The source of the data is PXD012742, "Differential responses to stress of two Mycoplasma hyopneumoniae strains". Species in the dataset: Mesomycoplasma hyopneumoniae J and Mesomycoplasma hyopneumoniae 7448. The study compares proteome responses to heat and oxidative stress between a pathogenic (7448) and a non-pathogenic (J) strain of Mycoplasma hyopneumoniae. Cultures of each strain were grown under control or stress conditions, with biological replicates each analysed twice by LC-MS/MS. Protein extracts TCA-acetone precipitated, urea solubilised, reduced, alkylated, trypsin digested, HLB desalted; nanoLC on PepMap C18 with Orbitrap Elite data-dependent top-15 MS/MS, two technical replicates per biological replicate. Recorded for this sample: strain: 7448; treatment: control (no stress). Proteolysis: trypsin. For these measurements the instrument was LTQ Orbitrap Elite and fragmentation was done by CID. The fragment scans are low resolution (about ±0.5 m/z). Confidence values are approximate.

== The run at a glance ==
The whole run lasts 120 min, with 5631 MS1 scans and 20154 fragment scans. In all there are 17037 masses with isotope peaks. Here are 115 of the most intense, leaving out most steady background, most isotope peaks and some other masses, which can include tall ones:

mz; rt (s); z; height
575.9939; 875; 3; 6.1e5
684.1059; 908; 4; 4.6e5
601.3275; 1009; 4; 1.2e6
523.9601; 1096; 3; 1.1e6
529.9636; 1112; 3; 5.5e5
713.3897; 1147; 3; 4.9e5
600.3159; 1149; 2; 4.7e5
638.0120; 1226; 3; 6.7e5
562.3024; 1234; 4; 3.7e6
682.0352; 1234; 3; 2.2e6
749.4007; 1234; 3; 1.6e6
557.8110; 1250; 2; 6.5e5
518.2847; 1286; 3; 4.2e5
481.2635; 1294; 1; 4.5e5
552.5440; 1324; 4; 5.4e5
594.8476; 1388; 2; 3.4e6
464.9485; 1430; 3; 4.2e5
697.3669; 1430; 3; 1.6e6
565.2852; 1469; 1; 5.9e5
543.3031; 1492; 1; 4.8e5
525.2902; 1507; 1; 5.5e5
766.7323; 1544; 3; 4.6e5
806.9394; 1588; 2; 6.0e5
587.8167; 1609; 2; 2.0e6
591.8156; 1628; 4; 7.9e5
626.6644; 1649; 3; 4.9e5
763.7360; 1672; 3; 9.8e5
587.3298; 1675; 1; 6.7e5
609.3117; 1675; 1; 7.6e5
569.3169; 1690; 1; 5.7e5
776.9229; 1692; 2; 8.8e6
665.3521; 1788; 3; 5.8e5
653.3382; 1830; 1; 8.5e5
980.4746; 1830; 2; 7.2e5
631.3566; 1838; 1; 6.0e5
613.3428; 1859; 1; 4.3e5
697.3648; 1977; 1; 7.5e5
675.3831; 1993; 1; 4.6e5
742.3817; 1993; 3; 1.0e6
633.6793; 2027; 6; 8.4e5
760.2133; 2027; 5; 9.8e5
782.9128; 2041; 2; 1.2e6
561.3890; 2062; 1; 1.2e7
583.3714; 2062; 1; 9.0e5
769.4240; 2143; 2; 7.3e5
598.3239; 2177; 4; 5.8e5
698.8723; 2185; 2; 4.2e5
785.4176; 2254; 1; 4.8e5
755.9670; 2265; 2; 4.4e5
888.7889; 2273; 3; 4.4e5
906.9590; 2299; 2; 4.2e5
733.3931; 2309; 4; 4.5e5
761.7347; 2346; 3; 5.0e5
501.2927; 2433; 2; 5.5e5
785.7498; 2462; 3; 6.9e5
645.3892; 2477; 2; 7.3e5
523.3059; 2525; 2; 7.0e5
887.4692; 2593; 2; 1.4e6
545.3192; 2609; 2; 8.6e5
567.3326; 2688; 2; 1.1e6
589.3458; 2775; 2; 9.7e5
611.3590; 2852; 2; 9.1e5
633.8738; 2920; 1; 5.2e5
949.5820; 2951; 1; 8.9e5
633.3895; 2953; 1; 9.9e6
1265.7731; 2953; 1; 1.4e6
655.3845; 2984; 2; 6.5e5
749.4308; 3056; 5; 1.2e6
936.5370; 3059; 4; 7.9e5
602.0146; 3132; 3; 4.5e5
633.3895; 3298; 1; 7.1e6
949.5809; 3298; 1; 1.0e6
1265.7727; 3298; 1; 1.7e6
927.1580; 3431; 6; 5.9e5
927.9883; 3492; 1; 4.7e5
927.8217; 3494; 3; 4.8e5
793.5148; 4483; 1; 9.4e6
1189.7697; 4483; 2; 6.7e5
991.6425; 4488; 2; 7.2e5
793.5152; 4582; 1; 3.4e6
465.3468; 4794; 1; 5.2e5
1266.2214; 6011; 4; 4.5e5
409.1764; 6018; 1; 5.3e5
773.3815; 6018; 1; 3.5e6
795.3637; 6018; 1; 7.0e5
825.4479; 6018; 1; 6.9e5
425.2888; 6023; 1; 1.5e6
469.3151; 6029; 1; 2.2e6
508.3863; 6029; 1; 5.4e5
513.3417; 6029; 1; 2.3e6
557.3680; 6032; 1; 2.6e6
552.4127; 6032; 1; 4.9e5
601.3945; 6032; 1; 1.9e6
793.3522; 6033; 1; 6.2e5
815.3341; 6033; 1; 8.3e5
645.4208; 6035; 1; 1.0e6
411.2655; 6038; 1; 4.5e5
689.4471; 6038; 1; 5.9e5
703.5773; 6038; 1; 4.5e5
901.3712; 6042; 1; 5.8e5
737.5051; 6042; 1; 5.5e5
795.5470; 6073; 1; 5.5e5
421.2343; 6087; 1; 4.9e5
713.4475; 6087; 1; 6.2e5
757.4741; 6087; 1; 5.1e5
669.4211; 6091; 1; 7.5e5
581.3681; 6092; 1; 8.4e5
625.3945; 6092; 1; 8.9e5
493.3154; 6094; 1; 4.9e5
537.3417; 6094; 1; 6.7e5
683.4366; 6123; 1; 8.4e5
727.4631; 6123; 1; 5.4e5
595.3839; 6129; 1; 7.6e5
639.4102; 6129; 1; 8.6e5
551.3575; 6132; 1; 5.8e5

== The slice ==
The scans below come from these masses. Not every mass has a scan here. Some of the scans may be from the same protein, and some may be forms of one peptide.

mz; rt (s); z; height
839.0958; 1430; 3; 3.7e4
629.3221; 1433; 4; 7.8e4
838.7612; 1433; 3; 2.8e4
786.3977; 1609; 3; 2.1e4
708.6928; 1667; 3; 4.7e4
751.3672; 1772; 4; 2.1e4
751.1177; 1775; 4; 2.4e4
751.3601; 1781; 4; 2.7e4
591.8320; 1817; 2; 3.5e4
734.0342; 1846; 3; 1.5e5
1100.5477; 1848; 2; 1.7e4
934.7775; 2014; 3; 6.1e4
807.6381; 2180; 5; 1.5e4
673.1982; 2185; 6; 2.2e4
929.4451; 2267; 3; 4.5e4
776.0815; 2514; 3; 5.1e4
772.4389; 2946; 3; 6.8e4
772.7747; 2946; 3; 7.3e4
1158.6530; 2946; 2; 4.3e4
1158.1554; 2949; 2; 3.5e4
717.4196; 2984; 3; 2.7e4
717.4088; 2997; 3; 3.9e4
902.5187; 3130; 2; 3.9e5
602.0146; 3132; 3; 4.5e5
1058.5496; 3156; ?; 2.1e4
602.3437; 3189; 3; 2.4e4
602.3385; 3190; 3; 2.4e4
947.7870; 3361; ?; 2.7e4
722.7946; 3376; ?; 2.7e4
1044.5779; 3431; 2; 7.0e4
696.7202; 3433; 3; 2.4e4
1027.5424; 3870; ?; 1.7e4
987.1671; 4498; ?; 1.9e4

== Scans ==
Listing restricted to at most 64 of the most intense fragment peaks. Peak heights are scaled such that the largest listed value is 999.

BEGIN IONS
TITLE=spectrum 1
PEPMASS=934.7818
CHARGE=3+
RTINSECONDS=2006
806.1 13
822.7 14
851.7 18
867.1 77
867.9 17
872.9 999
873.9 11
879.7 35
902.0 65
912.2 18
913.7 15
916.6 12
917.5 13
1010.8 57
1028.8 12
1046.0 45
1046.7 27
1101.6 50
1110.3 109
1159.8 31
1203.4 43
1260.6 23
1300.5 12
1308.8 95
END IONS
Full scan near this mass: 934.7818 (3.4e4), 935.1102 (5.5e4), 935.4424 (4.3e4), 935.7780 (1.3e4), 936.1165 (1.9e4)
Peaks accounted for: y18^2 1010.8, y20^2 +QA 1110.3, y21^2 +V 1159.8, y22^2 +S 1203.4, y24^2 +PN 1308.8, y24^3 872.9, y25^3 +S 902.0
Potential peptides:
  VSPNSVQAYVM(ox)GEHGDSSFVAYSNIK (highly likely)
Source protein: L-lactate dehydrogenase (ldh, Q4A8M8)

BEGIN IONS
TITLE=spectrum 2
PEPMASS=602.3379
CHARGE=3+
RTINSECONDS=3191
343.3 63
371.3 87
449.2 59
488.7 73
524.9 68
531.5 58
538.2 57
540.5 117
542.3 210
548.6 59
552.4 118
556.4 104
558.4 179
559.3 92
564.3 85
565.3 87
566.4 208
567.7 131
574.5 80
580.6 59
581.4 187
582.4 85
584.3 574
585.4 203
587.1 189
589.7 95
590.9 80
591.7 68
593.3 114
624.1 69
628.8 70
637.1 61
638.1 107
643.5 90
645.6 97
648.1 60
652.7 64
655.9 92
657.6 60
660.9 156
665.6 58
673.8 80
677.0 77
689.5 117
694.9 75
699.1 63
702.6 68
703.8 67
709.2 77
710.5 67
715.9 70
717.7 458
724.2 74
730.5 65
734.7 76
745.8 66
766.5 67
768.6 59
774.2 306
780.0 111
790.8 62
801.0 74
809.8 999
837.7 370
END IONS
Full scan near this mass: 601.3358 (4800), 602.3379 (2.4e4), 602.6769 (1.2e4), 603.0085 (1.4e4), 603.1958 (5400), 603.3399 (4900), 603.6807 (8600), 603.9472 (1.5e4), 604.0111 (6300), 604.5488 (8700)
Peaks accounted for: y12^2 717.7, y13^2 +I 774.2, y14^2 +A 809.8, b4 371.3, b10^2 566.4, b13^2 +DAI 715.9, b14^2 +K 780.0, b15^2 +N(deam) 837.7, y5-17 542.3, b6-18 581.4, b6-18 M+1 582.4
Potential peptides:
  SVAIIDKIYQDAIKN(deam)I (more likely than not)
  SVAIIDKIYQDAIKNI picked at isotope +1 (less likely)
Source protein: L-lactate dehydrogenase (ldh, Q4A8M8)

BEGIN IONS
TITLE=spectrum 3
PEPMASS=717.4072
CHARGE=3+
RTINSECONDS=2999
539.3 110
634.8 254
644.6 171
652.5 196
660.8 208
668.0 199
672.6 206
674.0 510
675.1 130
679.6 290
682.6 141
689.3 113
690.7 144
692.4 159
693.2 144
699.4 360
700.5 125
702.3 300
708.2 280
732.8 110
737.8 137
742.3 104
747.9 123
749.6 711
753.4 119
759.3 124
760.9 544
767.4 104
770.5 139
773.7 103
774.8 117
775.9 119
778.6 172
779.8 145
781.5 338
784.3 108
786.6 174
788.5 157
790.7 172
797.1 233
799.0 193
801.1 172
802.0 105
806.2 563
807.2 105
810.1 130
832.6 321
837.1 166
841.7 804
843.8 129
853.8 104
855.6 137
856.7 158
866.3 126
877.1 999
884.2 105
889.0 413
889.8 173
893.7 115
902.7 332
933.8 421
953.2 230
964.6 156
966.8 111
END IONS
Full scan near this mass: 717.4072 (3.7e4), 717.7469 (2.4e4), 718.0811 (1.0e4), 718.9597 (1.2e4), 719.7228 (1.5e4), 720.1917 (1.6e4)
Peaks accounted for: y8 964.6, y9^2 +I 539.3, y16^2 902.7, y17^2 +K 966.8, b14^2 797.1, b15^2 +A 832.6, b16^2 +I 889.0, b17^2 +K 953.2, b18^3 +N 674.0, b7-18 699.4, b7-18 M+1 700.5
Potential peptides:
  FAKSVAIIDKIYQDAIKNI (almost certain)
Source protein: L-lactate dehydrogenase (ldh, Q4A8M8)

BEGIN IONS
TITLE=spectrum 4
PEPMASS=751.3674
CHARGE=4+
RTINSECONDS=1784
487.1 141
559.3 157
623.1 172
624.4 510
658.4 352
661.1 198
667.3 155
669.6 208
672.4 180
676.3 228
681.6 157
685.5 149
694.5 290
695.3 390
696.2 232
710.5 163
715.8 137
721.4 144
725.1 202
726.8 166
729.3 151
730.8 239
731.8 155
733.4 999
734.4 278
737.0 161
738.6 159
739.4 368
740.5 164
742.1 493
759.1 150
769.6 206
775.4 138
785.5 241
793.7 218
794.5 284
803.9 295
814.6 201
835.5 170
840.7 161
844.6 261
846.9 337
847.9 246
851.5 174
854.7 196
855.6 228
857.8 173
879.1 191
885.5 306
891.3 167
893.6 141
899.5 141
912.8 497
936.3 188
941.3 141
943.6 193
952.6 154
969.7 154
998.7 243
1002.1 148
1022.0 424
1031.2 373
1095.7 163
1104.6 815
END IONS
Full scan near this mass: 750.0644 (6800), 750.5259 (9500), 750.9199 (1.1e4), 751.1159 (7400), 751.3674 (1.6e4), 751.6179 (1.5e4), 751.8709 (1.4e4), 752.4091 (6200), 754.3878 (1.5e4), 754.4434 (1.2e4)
Peaks accounted for: y5 624.4, y6 +A 695.3, y7 +V 794.5, b12^2 623.1, b14^2 +M(ox)G 725.1, b20^2 1031.2, b21^2 +F 1104.6, b20-18^2 1022.0, y6 M+1 696.2
Potential peptides:
  AKVSPNSVQAYVM(ox)GEHGDSSFVAYSNIK picked at isotope +1 (highly likely)
  AKVSPN(deam)SVQAYVM(ox)GEHGDSSFVAYSNIK (less likely)
The 1 Da shift has two readings: isotope or deamidation.
Source protein: L-lactate dehydrogenase (ldh, Q4A8M8)

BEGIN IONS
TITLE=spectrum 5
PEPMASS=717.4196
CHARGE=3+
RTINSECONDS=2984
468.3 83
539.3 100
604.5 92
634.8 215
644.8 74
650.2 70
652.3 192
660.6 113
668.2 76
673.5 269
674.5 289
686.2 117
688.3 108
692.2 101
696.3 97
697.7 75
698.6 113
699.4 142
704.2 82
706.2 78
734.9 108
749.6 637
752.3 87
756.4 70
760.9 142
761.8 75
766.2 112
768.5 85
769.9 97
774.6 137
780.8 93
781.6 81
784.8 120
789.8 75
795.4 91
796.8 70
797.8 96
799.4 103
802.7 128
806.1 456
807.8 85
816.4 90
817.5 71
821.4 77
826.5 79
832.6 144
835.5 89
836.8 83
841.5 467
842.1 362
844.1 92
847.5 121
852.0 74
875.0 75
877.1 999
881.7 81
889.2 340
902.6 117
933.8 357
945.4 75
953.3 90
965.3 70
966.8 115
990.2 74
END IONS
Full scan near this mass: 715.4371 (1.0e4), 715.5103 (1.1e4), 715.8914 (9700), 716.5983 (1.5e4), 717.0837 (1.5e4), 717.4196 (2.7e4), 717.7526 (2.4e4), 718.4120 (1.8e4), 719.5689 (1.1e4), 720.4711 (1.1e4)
Peaks accounted for: y11^2 634.8, y13^2 +ND 749.6, y14^2 +I 806.1, y15^2 +A 841.5, y16^2 +A 877.1, y17^2 +I 933.8, y18^2 +L 990.2, b5 468.3, b6 +A 539.3, b7 +I 652.3, b15^2 768.5
Potential peptides:
  GLLIAAINDPDPVVFLEPKK picked at isotope +1 (highly likely)
  FAKSVAIIDKIYQDAIKNI (less likely)
Different peptides fit this precursor.
Source protein: Pyruvate dehydrogenase (pdhB, Q4A8P8)

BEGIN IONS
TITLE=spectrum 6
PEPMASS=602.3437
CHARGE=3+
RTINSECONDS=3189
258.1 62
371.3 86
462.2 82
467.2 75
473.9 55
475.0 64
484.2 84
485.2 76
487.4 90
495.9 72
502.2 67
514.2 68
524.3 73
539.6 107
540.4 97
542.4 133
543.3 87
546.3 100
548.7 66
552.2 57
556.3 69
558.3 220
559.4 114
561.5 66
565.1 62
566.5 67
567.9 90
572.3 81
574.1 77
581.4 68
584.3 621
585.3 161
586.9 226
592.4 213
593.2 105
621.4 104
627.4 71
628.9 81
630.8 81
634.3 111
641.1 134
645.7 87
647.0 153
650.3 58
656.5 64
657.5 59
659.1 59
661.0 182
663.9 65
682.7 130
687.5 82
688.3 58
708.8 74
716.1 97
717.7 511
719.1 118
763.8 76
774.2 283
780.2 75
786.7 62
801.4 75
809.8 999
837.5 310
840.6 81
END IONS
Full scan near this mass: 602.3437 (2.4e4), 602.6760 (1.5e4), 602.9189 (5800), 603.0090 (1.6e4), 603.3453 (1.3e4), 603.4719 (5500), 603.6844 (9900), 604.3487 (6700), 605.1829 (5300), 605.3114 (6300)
Peaks accounted for: y4 487.4, y5 +A 558.3, y7 +QD 801.4, y9^2 +IY 539.6, y11^2 +DK 661.0, y12^2 +I 717.7, y13^2 +I 774.2, y14^2 +A 809.8, b3 +SVA 258.1, b4 +I 371.3, b5 +I 484.2, b8 +DKI 840.6, b10^2 +YQ 566.5, b13^2 +DAI 716.1, b14^2 +K 780.2, b15^2 +N 837.5, b6-18 581.4
Potential peptides:
  SVAIIDKIYQDAIKNI picked at isotope +1 (more likely than not)
  SVAIIDKIYQDAIKN(deam)I (less likely)
  SVAIIDKIYQ(deam)DAIKNI (less likely)
Source protein: L-lactate dehydrogenase (ldh, Q4A8M8)

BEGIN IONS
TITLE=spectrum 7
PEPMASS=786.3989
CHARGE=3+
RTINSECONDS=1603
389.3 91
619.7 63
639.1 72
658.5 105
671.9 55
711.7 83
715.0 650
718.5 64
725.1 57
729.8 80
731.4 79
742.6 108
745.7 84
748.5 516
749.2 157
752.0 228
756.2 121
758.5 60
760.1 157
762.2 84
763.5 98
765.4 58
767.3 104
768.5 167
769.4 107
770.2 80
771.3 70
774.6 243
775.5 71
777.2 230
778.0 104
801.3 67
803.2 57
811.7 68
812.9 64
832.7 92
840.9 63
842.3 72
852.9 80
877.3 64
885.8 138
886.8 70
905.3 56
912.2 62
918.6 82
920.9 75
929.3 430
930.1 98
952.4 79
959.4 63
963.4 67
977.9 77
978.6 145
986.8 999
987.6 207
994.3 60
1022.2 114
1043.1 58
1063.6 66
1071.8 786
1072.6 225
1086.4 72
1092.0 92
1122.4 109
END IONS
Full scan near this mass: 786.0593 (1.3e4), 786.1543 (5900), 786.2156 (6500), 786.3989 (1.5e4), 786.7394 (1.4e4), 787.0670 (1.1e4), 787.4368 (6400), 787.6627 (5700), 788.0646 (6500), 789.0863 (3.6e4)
Peaks accounted for: y6 777.2, y6^2 389.3, y10^2 639.1, y14^2 885.8, y15^2 +S 929.3, y16^2 +D 986.8, y16^3 658.5, y18^2 +GI 1071.8, y18^3 715.0, y19^2 +T 1122.4, b9 952.4, b19^2 1092.0, y6 M+1 778.0
Potential peptides:
  LTGIDSSN(deam)YEKELEYPVSRR (highly likely)
  LTGIDSSNYEKELEYPVSRR picked at isotope +1 (less likely)
The 1 Da shift has two readings: isotope or deamidation.
Source protein: L-lactate dehydrogenase (ldh, Q4A8M8)

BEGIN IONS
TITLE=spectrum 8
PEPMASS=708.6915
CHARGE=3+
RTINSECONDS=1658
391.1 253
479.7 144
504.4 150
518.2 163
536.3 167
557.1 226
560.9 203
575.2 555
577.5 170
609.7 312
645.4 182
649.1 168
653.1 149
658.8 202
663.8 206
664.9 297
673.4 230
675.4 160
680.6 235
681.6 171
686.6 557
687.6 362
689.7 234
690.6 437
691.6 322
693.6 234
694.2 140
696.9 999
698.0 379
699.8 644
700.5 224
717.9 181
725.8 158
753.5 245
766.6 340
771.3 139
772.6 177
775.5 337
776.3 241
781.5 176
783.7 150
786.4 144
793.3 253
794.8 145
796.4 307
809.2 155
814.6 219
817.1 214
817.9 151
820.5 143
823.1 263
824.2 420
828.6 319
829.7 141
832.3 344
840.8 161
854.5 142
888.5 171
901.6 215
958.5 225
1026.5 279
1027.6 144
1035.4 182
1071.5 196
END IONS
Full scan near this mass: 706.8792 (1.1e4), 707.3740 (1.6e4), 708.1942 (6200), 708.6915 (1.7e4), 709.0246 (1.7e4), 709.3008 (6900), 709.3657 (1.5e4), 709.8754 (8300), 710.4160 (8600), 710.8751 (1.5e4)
Peaks accounted for: y5 575.2, y8 +GTV 832.3, y13^2 658.8, y16^2 +SDQ 824.2, b10 1035.4, b10^2 518.2, b14^2 675.4, b15^2 +T 725.8, b16-18^2 766.6, y7 or b16^2 775.5
Potential peptides:
  DASGFSDQKVIGSGTVLDTAR (highly likely)
Source protein: L-lactate dehydrogenase (ldh, Q4A8M8)

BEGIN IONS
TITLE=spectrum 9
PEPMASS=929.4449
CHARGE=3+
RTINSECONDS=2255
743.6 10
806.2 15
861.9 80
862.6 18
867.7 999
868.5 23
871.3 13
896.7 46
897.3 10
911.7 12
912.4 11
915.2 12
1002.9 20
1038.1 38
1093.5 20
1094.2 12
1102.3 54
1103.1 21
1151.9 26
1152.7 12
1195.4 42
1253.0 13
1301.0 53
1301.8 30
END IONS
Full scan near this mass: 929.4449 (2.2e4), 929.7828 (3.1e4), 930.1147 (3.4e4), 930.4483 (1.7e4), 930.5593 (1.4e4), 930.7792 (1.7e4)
Relative to scan 1, the neutral mass is about 16.01 Da lighter. Shifted by that mass, divided by the ion's charge: scan 1's y20^2 to 1102.3, y21^2 to 1151.9, y22^2 to 1195.4, y24^2 to 1301.0, y24^3 to 867.7.
Peaks accounted for: y20^2 1102.3, y21^2 +V 1151.9, y22^2 +S 1195.4, y24^2 +PN 1301.0, y24^3 867.7, y25^3 +S 896.7, y24-17^3 or y24-18^3 861.9
Potential peptides:
  VSPNSVQAYVMGEHGDSSFVAYSNIK (highly likely)
Source protein: L-lactate dehydrogenase (ldh, Q4A8M8)

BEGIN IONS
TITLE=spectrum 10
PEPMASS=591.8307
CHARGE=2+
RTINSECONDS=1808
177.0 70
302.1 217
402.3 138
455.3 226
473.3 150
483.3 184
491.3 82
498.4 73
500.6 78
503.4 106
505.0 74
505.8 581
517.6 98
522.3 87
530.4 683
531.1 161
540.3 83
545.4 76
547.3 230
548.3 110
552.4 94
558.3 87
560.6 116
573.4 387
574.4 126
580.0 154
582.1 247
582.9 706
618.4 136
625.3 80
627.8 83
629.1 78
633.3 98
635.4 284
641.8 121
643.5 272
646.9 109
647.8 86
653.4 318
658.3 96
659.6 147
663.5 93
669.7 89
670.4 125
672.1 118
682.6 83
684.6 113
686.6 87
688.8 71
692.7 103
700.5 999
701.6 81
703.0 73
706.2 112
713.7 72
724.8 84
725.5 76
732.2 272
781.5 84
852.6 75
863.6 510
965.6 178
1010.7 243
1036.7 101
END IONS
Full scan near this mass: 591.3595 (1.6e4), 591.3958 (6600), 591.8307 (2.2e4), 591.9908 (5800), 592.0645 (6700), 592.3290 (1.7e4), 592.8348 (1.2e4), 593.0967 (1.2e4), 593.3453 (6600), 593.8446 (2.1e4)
Peaks accounted for: y4 402.3, y5 +A 473.3, y6 +G 530.4, y7 +I 643.5, y8 +G 700.5, y9 +Y 863.6, y10 +F 1010.7, y10^2 505.8, b4 483.3, b5 +G 540.3, b6 +I 653.4, b8 +GA 781.5, b9 +A 852.6, b10 +I 965.6, b11 +A 1036.7, b3-18 302.1, b5-18 522.3, b6-18 635.4, a4 455.3, precursor-18^2 582.9, y8 M+1 701.6
Potential peptides:
  ATFYGIGAAIAK (almost certain)
Source protein: L-lactate dehydrogenase (ldh, Q4A8M8)

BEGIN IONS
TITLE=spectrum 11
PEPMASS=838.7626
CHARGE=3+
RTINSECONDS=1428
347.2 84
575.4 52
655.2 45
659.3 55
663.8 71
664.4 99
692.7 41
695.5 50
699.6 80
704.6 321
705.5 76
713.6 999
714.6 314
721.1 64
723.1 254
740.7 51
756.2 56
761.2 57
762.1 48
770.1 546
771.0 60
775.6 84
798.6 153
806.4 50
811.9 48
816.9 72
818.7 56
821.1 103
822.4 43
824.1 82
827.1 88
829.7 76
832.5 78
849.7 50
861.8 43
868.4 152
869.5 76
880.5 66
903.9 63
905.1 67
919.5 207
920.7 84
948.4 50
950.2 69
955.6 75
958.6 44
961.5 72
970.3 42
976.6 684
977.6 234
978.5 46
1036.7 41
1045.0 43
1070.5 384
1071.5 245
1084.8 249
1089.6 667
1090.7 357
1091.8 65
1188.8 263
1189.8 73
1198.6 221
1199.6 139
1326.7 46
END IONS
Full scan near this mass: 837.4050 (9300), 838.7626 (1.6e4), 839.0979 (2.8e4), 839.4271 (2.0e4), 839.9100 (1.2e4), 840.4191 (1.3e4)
Compared with scan 8, the neutral mass is about 390.21 Da heavier. Shared peaks include scan 8's y5, y8 and y16^2. Moved by the same mass, divided by the ion's charge: that scan's b10^2 to 713.6 (b13^2 here).
Peaks accounted for: y3 +TAR 347.2, y5 +LD 575.4, y7 +TV 775.6, y8 +G 832.5, y9 +S 919.5, y10 +G 976.6, y11 +I 1089.6, y12 +V 1188.8, y14^2 +QK 723.1, y16^2 +SD 824.1, b8 868.4, b10 +SD 1070.5, b11 +Q 1198.6, b12 +K 1326.7, b12^2 663.8, b13^2 +V 713.6, b14^2 +I 770.1, b15^2 +G 798.6, b21^2 1084.8, y10-18 958.6, b13-18^2 704.6, b8 M+1 869.5, y10 M+1 977.6, b10 M+1 1071.5, y11 M+1 1090.7, y12 M+1 1189.8, b11 M+1 1199.6
Potential peptides:
  AYRDASGFSDQKVIGSGTVLDTAR (almost certain)
Source protein: L-lactate dehydrogenase (ldh, Q4A8M8)

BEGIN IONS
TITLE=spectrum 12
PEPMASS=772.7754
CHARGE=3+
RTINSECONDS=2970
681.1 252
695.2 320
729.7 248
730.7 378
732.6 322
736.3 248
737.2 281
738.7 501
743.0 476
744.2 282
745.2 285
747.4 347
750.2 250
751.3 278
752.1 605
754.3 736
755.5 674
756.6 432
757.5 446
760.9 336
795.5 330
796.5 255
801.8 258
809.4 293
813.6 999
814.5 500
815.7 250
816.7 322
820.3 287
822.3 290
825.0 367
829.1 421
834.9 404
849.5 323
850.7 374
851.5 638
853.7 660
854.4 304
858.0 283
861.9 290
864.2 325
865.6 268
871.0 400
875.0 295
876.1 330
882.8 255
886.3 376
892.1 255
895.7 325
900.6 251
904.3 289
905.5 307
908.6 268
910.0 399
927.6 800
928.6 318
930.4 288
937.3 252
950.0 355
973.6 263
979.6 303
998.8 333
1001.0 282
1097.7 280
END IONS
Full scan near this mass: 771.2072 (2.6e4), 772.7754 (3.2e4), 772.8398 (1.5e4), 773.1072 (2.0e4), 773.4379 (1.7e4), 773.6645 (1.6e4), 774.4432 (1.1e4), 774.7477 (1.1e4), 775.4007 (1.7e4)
Peaks accounted for: y7 813.6, y8 +N 927.6, y9 +A 998.8, y10 +V 1097.7, y16^2 834.9, b9 905.5, b14^2 695.2, b15^2 +N 752.1, y7 M+1 814.5, y8 M+1 928.6
Potential peptides:
  VKESGFSGISIIVANPVDIITR picked at isotope +1 (more likely than not)
Source protein: L-lactate dehydrogenase (ldh, Q4A8M8), if the peptide is right

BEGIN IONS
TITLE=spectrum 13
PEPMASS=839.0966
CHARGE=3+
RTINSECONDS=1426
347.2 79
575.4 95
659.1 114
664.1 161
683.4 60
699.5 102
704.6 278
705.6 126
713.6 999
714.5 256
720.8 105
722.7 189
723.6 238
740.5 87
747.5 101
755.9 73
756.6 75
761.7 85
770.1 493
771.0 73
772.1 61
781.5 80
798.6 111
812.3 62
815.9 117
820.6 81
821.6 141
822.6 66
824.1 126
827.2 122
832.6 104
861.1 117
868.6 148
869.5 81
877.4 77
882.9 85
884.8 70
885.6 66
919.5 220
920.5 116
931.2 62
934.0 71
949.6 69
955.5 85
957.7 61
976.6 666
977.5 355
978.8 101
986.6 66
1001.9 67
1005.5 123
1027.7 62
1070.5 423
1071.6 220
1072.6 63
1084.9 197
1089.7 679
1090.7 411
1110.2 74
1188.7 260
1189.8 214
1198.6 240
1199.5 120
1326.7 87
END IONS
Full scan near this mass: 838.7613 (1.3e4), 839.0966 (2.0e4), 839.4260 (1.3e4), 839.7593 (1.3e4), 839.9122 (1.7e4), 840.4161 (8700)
Peaks accounted for: y3 +TAR 347.2, y5 +LD 575.4, y8 +GTV 832.6, y9 +S 919.5, y10 +G 976.6, y11 +I 1089.7, y12 +V 1188.7, y13^2 +K 659.1, y16^2 +SDQ 824.1, b9 955.5, b10 +D 1070.5, b11 +Q 1198.6, b12 +K 1326.7, b12^2 664.1, b13^2 +V 713.6, b14^2 +I 770.1, b15^2 +G 798.6, b21^2 1084.9, b13-18^2 704.6, y9 M+1 920.5, y10 M+1 977.5, b10 M+1 1071.6, y11 M+1 1090.7, y12 M+1 1189.8, b11 M+1 1199.5
Potential peptides:
  AYRDASGFSDQKVIGSGTVLDTAR picked at isotope +1 (highly likely)
  AYRDASGFSDQ(deam)KVIGSGTVLDTAR (less likely)
The 1 Da shift has two readings: isotope or deamidation.
Source protein: L-lactate dehydrogenase (ldh, Q4A8M8)

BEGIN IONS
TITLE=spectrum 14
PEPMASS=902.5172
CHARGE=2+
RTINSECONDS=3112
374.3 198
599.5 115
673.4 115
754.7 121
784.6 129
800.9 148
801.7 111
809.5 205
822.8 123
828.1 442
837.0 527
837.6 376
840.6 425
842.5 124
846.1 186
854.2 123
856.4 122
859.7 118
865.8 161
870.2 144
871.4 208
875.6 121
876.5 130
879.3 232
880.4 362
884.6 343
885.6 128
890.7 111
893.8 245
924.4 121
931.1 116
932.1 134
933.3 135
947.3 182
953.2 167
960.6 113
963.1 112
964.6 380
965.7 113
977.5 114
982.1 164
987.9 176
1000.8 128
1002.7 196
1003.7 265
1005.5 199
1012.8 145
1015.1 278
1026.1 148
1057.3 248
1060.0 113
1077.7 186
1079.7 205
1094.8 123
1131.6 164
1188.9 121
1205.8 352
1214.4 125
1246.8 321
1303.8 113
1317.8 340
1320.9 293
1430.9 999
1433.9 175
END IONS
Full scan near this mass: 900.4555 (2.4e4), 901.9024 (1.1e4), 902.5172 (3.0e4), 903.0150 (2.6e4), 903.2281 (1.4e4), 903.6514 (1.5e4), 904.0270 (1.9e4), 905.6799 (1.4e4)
Peaks accounted for: y3 +KNI 374.3, y6 +DAI 673.4, y8 +YQ 964.6, y9 +I 1077.7, y10 +K 1205.8, y11 +D 1320.9, y12 +I 1433.9, y14^2 +AI 809.5, b6 599.5, b8 +KI 840.6, b9 +Y 1003.7, b10 +Q 1131.6, b11 +D 1246.8, b12 +A 1317.8, b13 +I 1430.9, b15^2 +KN 837.0, precursor-18^2 893.8, y8 M+1 965.7
Potential peptides:
  SVAIIDKIYQDAIKNI (almost certain)
Source protein: L-lactate dehydrogenase (ldh, Q4A8M8)

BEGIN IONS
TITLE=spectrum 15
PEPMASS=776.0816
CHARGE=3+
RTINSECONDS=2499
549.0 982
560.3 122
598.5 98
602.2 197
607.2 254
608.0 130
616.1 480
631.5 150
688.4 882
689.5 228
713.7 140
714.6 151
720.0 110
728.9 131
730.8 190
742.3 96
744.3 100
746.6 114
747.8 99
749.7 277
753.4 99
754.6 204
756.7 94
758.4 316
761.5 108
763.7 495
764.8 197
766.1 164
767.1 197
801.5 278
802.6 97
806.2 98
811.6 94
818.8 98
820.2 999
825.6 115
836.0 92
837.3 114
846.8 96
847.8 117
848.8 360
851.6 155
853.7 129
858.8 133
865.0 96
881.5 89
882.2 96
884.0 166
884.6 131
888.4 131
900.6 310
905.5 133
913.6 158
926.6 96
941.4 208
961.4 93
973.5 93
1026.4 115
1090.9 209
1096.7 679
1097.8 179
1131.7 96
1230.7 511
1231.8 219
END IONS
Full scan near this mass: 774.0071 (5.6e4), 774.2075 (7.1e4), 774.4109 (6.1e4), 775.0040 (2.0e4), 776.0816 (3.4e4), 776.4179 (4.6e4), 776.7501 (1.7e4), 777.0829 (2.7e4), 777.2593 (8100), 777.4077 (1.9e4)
Peaks accounted for: y5 560.3, y6 +A 631.5, y7 +G 688.4, y8 +L 801.5, y9 +V 900.6, y11 +PV 1096.7, y11^2 549.0, y12^2 +V 598.5, b9 961.4, b11 +IG 1131.7, b12 +V 1230.7, b12^2 616.1, b15^2 +PVV 763.7, b16^2 +L 820.2, b17^2 +G 848.8, b18^2 +A 884.0, b22^2 1090.9, y7 M+1 689.5, y8 M+1 802.6, y11 M+1 1097.8, b12 M+1 1231.8
Potential peptides:
  GEYGFHGVNIGVPVVLGANGIEK (almost certain)
Source protein: L-lactate dehydrogenase (ldh, Q4A8M8)

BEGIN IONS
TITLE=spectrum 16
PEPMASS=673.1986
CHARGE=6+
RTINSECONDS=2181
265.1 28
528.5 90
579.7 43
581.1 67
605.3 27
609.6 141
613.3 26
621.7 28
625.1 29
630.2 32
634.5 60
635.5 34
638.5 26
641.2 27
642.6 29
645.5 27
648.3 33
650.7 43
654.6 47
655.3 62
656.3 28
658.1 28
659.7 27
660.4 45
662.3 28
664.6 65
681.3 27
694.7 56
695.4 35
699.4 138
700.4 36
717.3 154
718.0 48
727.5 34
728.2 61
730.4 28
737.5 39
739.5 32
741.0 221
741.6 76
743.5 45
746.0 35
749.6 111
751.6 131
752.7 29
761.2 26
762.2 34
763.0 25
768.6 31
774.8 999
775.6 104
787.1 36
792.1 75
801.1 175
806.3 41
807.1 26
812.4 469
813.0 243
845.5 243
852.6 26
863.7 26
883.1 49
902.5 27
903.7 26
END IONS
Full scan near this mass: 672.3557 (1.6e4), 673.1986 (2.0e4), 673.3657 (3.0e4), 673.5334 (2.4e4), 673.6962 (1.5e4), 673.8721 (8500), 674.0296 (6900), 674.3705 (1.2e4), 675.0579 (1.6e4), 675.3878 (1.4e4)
Peaks accounted for: y19^3 717.3, y20^3 +A 741.0, y21^3 +T 774.8, y23^3 +VI 845.5, b5 699.4, b6 +L 812.4, b8^2 +KD 528.5, b12^2 751.6, b13^2 +V 801.1, b5 M+1 700.4
Potential peptides:
  YEYKDLKDADFIVITAGRPQKPGETRLELVADNIR (almost certain)
Source protein: L-lactate dehydrogenase (ldh, Q4A8M8)

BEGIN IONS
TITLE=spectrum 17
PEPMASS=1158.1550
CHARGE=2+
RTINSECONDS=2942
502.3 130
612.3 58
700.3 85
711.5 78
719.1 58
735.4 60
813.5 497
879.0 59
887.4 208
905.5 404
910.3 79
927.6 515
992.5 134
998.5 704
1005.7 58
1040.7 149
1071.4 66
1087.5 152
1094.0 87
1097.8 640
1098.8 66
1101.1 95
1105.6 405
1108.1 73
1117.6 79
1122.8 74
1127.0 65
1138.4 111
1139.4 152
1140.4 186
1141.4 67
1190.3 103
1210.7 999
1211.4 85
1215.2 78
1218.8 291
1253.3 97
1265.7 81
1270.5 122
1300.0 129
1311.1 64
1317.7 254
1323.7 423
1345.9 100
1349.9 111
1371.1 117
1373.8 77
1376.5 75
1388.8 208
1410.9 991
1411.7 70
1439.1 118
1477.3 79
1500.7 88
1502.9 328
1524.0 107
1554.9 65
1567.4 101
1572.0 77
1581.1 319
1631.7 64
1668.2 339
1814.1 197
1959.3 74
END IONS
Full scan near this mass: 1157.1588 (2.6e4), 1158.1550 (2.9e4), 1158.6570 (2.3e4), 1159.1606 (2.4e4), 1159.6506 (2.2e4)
Peaks accounted for: y4 502.3, y7 +PVD 813.5, y8 +N 927.6, y9 +A 998.5, y10 +V 1097.8, y11 +I 1210.7, y12 +I 1323.7, y13 +S 1410.9, y14 +I 1524.0, y15 +G 1581.1, y16 +S 1668.2, y19 +SGF 1959.3, b7 735.4, b9 +GI 905.5, b10 +S 992.5, b11 +I 1105.6, b12 +I 1218.8, b13 +V 1317.7, b14 +A 1388.8, b15 +N 1502.9, b18 +PVD 1814.1, b9-18 887.4, b11-18 1087.5, a16 1572.0, y10 M+1 1098.8
Potential peptides:
  VKESGFSGISIIVANPVDIITR (almost certain)
Source protein: L-lactate dehydrogenase (ldh, Q4A8M8)

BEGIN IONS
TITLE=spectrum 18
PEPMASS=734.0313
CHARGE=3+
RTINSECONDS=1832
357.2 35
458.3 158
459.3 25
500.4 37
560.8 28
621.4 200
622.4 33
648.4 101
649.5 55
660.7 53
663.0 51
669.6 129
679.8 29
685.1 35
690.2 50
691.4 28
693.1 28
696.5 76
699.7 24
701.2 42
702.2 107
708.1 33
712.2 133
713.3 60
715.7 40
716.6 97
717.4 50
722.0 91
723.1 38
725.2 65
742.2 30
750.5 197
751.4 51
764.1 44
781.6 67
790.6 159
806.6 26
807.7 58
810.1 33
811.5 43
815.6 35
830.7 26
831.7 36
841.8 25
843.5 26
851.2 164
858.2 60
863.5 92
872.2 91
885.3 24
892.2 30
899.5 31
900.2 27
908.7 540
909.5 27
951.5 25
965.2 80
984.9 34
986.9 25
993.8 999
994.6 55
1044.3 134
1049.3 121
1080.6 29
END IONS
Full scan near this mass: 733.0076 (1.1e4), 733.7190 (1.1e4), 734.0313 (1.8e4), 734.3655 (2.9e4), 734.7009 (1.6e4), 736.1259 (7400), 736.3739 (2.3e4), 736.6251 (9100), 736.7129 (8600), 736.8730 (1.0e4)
Relative to scan 7, the neutral mass is about 157.10 Da lighter. Moved by the same mass, divided by the ion's charge: scan 7's y15^2 to 851.2 (y14^2 here), y16^2 to 908.7 (y15^2 here), y19^2 to 1044.3 (y18^2 here).
Peaks accounted for: y4 458.3, y5 +Y 621.4, y6 +E 750.5, y7 +L 863.5, y12^2 764.1, y14^2 +SS 851.2, y15^2 +D 908.7, y17^2 +GI 993.8, y18^2 +T 1044.3, b5 500.4, b9 951.5, b10 +E 1080.6, b12^2 +KE 669.6, b14^2 +LE 790.6, b15^2 +Y 872.2, y4 M+1 459.3, y5 M+1 622.4, y6 M+1 751.4
Potential peptides:
  LTGIDSSNYEKELEYPVSR (almost certain)
Source protein: L-lactate dehydrogenase (ldh, Q4A8M8)

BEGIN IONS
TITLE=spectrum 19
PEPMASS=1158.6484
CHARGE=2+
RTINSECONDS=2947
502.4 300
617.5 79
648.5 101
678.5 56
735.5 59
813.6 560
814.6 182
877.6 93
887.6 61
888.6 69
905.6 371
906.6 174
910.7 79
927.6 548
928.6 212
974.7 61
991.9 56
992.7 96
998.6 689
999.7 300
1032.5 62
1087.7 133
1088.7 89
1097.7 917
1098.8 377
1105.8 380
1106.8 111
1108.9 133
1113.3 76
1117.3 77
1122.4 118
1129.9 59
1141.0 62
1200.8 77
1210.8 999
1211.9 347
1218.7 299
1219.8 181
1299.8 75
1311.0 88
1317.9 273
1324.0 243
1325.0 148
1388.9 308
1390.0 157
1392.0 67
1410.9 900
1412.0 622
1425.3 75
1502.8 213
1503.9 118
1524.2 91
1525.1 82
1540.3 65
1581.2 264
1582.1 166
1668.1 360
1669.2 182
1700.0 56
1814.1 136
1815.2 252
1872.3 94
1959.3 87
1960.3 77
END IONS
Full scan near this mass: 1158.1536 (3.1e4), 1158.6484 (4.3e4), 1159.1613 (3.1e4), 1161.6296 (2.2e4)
Peaks accounted for: y4 502.4, y5 +D 617.5, y7 +PV 813.6, y8 +N 927.6, y9 +A 998.6, y10 +V 1097.7, y11 +I 1210.8, y12 +I 1324.0, y13 +S 1410.9, y14 +I 1524.2, y15 +G 1581.2, y16 +S 1668.1, y17 +F 1815.2, y18 +G 1872.3, y19 +S 1959.3, y21^2 +KE 1108.9, b6 648.5, b7 +S 735.5, b9 +GI 905.6, b10 +S 992.7, b11 +I 1105.8, b12 +I 1218.7, b13 +V 1317.9, b14 +A 1388.9, b15 +N 1502.8, b18 +PVD 1814.1, y8-17 910.7, b9-18 887.6, b9-17 888.6, b10-18 974.7, b11-18 1087.7, b12-18 1200.8, b13-18 1299.8, a9 877.6, y7 M+1 814.6, b9 M+1 906.6, y8 M+1 928.6, y9 M+1 999.7, y10 M+1 1098.8, b11 M+1 1106.8, y11 M+1 1211.9, b12 M+1 1219.8, y12 M+1 1325.0, b14 M+1 1390.0, y13 M+1 1412.0, b15 M+1 1503.9, y14 M+1 1525.1, y15 M+1 1582.1, y16 M+1 1669.2, y19 M+1 1960.3
Potential peptides:
  VKESGFSGISIIVANPVDIITR picked at isotope +1 (highly likely)
Source protein: L-lactate dehydrogenase (ldh, Q4A8M8)

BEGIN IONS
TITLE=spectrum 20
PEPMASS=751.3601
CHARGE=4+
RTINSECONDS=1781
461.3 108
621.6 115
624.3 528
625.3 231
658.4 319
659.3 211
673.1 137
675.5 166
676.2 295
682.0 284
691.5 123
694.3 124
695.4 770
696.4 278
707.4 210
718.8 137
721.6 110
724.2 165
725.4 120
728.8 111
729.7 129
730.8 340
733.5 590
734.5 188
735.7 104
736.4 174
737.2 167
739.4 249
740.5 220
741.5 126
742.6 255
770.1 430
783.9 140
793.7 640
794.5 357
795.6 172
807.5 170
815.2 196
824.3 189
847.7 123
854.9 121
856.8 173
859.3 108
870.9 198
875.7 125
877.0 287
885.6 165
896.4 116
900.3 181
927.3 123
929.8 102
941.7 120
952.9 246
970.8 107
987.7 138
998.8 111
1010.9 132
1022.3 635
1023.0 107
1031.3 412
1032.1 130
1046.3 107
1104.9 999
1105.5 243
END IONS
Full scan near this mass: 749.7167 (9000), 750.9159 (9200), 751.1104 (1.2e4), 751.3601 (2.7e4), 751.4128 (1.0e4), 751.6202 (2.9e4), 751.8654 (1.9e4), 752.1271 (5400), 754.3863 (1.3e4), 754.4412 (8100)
Peaks accounted for: y4 461.3, y5 +Y 624.3, y6 +A 695.4, y8 +FV 941.7, y19^2 1046.3, b20^2 1031.3, b21^2 +F 1104.9, b22^3 +V 770.1, y5 M+1 625.3, y6 M+1 696.4
Potential peptides:
  AKVSPNSVQ(deam)AYVM(ox)GEHGDSSFVAYSNIK (less likely)
  AKVSPN(deam)SVQAYVM(ox)GEHGDSSFVAYSNIK (less likely)
  AKVSPNSVQAYVM(ox)GEHGDSSFVAYSNIK picked at isotope +1 (less likely)
Source protein: L-lactate dehydrogenase (ldh, Q4A8M8), if the peptide is right

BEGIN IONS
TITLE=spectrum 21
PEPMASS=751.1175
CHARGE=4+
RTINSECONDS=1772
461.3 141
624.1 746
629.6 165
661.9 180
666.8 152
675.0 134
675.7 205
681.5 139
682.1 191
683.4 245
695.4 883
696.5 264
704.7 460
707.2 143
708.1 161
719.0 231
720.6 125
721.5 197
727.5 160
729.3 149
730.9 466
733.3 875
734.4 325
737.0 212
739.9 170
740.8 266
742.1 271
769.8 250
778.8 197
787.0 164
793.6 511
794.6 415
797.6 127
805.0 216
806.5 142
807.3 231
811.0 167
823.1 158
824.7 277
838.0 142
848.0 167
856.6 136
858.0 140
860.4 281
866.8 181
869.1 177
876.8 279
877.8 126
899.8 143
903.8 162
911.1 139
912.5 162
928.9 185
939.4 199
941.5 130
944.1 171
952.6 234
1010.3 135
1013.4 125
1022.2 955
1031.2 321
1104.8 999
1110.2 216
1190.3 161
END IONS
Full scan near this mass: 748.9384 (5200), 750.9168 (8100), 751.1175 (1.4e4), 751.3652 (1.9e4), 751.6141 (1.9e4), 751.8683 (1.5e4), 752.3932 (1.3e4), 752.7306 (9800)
Peaks accounted for: y4 461.3, y5 +Y 624.1, y6 +A 695.4, y8 +FV 941.5, y20^2 1110.2, b16^2 858.0, b18^2 +GD 944.1, b20^2 +SS 1031.2, b21^2 +F 1104.8, b23^3 +VA 793.6, b20-18^2 1022.2
Potential peptides:
  AKVSPNSVQAYVM(ox)GEHGDSSFVAYSNIK (almost certain)
Source protein: L-lactate dehydrogenase (ldh, Q4A8M8)

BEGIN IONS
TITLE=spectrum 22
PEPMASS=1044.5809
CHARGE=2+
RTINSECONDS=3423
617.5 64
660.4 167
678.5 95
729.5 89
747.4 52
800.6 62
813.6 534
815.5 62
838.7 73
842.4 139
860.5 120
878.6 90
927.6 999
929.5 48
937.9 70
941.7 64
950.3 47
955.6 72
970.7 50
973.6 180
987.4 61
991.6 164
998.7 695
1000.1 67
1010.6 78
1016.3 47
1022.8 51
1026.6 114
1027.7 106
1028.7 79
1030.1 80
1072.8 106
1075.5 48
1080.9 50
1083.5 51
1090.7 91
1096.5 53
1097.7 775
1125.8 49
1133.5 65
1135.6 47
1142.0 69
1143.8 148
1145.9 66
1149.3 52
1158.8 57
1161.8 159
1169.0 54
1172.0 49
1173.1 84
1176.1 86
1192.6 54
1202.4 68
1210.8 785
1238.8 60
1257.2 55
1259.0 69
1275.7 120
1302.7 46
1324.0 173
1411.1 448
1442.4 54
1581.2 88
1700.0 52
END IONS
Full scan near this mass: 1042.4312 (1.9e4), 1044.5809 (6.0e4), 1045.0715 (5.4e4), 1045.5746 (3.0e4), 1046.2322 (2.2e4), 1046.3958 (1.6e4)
Compared with scan 17, the neutral mass is about 227.15 Da lighter. The peaks in common include scan 17's y7, y8, y9, y10, y11, y12, y13 and y15. Shifted by that mass: that scan's b9 to 678.5 (b7 here), b11 to 878.6 (b9 here), b12 to 991.6 (b10 here), b13 to 1090.7 (b11 here), b14 to 1161.8 (b12 here).
Peaks accounted for: y5 617.5, y7 +PV 813.6, y8 +N 927.6, y9 +A 998.7, y10 +V 1097.7, y11 +I 1210.8, y12 +I 1324.0, y13 +S 1411.1, y15 +GI 1581.2, b7 678.5, b9 +SI 878.6, b10 +I 991.6, b11 +V 1090.7, b12 +A 1161.8, b13 +N 1275.7, b17 1700.0, b7-18 660.4, b8-18 747.4, b9-18 860.5, b10-18 973.6, b11-18 1072.8, b12-18 1143.8
Potential peptides:
  ESGFSGISIIVANPVDIITR (almost certain)
Source protein: L-lactate dehydrogenase (ldh, Q4A8M8)

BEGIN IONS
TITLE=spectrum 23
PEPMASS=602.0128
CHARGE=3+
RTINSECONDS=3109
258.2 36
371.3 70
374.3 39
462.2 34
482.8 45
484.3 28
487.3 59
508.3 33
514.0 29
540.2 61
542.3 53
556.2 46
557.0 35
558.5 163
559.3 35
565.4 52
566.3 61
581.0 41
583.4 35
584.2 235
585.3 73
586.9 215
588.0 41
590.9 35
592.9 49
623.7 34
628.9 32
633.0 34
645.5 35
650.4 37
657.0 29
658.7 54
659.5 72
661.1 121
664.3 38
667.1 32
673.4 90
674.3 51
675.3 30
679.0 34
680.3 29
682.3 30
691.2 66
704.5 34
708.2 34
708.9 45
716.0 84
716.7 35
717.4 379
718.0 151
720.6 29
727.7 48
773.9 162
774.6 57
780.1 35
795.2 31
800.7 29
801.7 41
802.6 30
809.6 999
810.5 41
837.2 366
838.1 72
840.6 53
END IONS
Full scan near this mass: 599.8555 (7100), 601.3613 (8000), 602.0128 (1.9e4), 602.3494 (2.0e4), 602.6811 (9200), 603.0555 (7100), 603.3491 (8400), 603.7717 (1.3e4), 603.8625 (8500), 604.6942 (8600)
Same neutral mass as scan 14, in a different charge state and at about the same time. Recurring here: that scan's b8, b15^2, y3, y6 and y14^2.
Peaks accounted for: y3 +KNI 374.3, y4 +I 487.3, y5 +A 558.5, y6 +D 673.4, y8^2 +YQ 482.8, y11^2 +DKI 661.1, y12^2 +I 717.4, y13^2 +I 773.9, y14^2 +A 809.6, b3 +SVA 258.2, b4 +I 371.3, b5 +I 484.3, b8 +DKI 840.6, b13^2 716.0, b15^2 +KN 837.2, y5 M+1 559.3, y6 M+1 674.3
Potential peptides:
  SVAIIDKIYQDAIKNI (almost certain)
Source protein: L-lactate dehydrogenase (ldh, Q4A8M8)

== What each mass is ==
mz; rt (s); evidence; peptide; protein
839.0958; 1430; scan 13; AYRDASGFSDQKVIGSGTVLDTAR picked at isotope +1; ldh
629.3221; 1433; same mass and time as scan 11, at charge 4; AYRDASGFSDQKVIGSGTVLDTAR; ldh
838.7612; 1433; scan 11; AYRDASGFSDQKVIGSGTVLDTAR; ldh
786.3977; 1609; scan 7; LTGIDSSN(deam)YEKELEYPVSRR; ldh
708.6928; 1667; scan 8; DASGFSDQKVIGSGTVLDTAR; ldh
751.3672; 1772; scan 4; AKVSPNSVQAYVM(ox)GEHGDSSFVAYSNIK picked at isotope +1; ldh
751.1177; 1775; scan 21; AKVSPNSVQAYVM(ox)GEHGDSSFVAYSNIK; ldh
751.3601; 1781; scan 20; AKVSPNSVQ(deam)AYVM(ox)GEHGDSSFVAYSNIK (only a guess); ldh, if the peptide is right
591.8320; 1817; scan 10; ATFYGIGAAIAK; ldh
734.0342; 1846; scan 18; LTGIDSSNYEKELEYPVSR; ldh
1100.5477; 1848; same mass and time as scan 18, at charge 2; LTGIDSSNYEKELEYPVSR; ldh
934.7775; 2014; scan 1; VSPNSVQAYVM(ox)GEHGDSSFVAYSNIK; ldh
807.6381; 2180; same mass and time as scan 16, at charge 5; YEYKDLKDADFIVITAGRPQKPGETRLELVADNIR; ldh
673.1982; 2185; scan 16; YEYKDLKDADFIVITAGRPQKPGETRLELVADNIR; ldh
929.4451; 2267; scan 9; VSPNSVQAYVMGEHGDSSFVAYSNIK; ldh
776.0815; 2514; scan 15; GEYGFHGVNIGVPVVLGANGIEK; ldh
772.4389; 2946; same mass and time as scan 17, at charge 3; VKESGFSGISIIVANPVDIITR; ldh
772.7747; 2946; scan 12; VKESGFSGISIIVANPVDIITR picked at isotope +1 (uncertain); ldh, if the peptide is right
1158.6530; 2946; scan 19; VKESGFSGISIIVANPVDIITR picked at isotope +1; ldh
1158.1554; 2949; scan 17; VKESGFSGISIIVANPVDIITR; ldh
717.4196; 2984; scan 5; GLLIAAINDPDPVVFLEPKK picked at isotope +1; pdhB
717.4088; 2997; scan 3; FAKSVAIIDKIYQDAIKNI; ldh
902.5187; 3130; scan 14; SVAIIDKIYQDAIKNI; ldh
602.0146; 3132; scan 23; SVAIIDKIYQDAIKNI; ldh
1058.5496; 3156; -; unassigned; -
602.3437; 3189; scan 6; SVAIIDKIYQDAIKNI picked at isotope +1 (modification uncertain); ldh
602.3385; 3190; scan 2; SVAIIDKIYQDAIKN(deam)I (modification uncertain); ldh
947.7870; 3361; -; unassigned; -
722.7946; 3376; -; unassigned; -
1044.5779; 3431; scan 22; ESGFSGISIIVANPVDIITR; ldh
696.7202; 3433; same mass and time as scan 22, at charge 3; ESGFSGISIIVANPVDIITR; ldh
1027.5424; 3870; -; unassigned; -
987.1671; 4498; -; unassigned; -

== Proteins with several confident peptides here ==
- Scans 1, 2, 3, 4, 6, 7, 8, 9, 10, 11, 13, 14, 15, 16, 17, 18, 19, 21, 22 and 23: 13 peptides of L-lactate dehydrogenase (ldh, Q4A8M8). These scans cover residues 64-98, 107-152, 161-188, 200-219, 229-240, 261-283 and 297-315 of its 315 residues. Scans 12 and 20 may belong here too.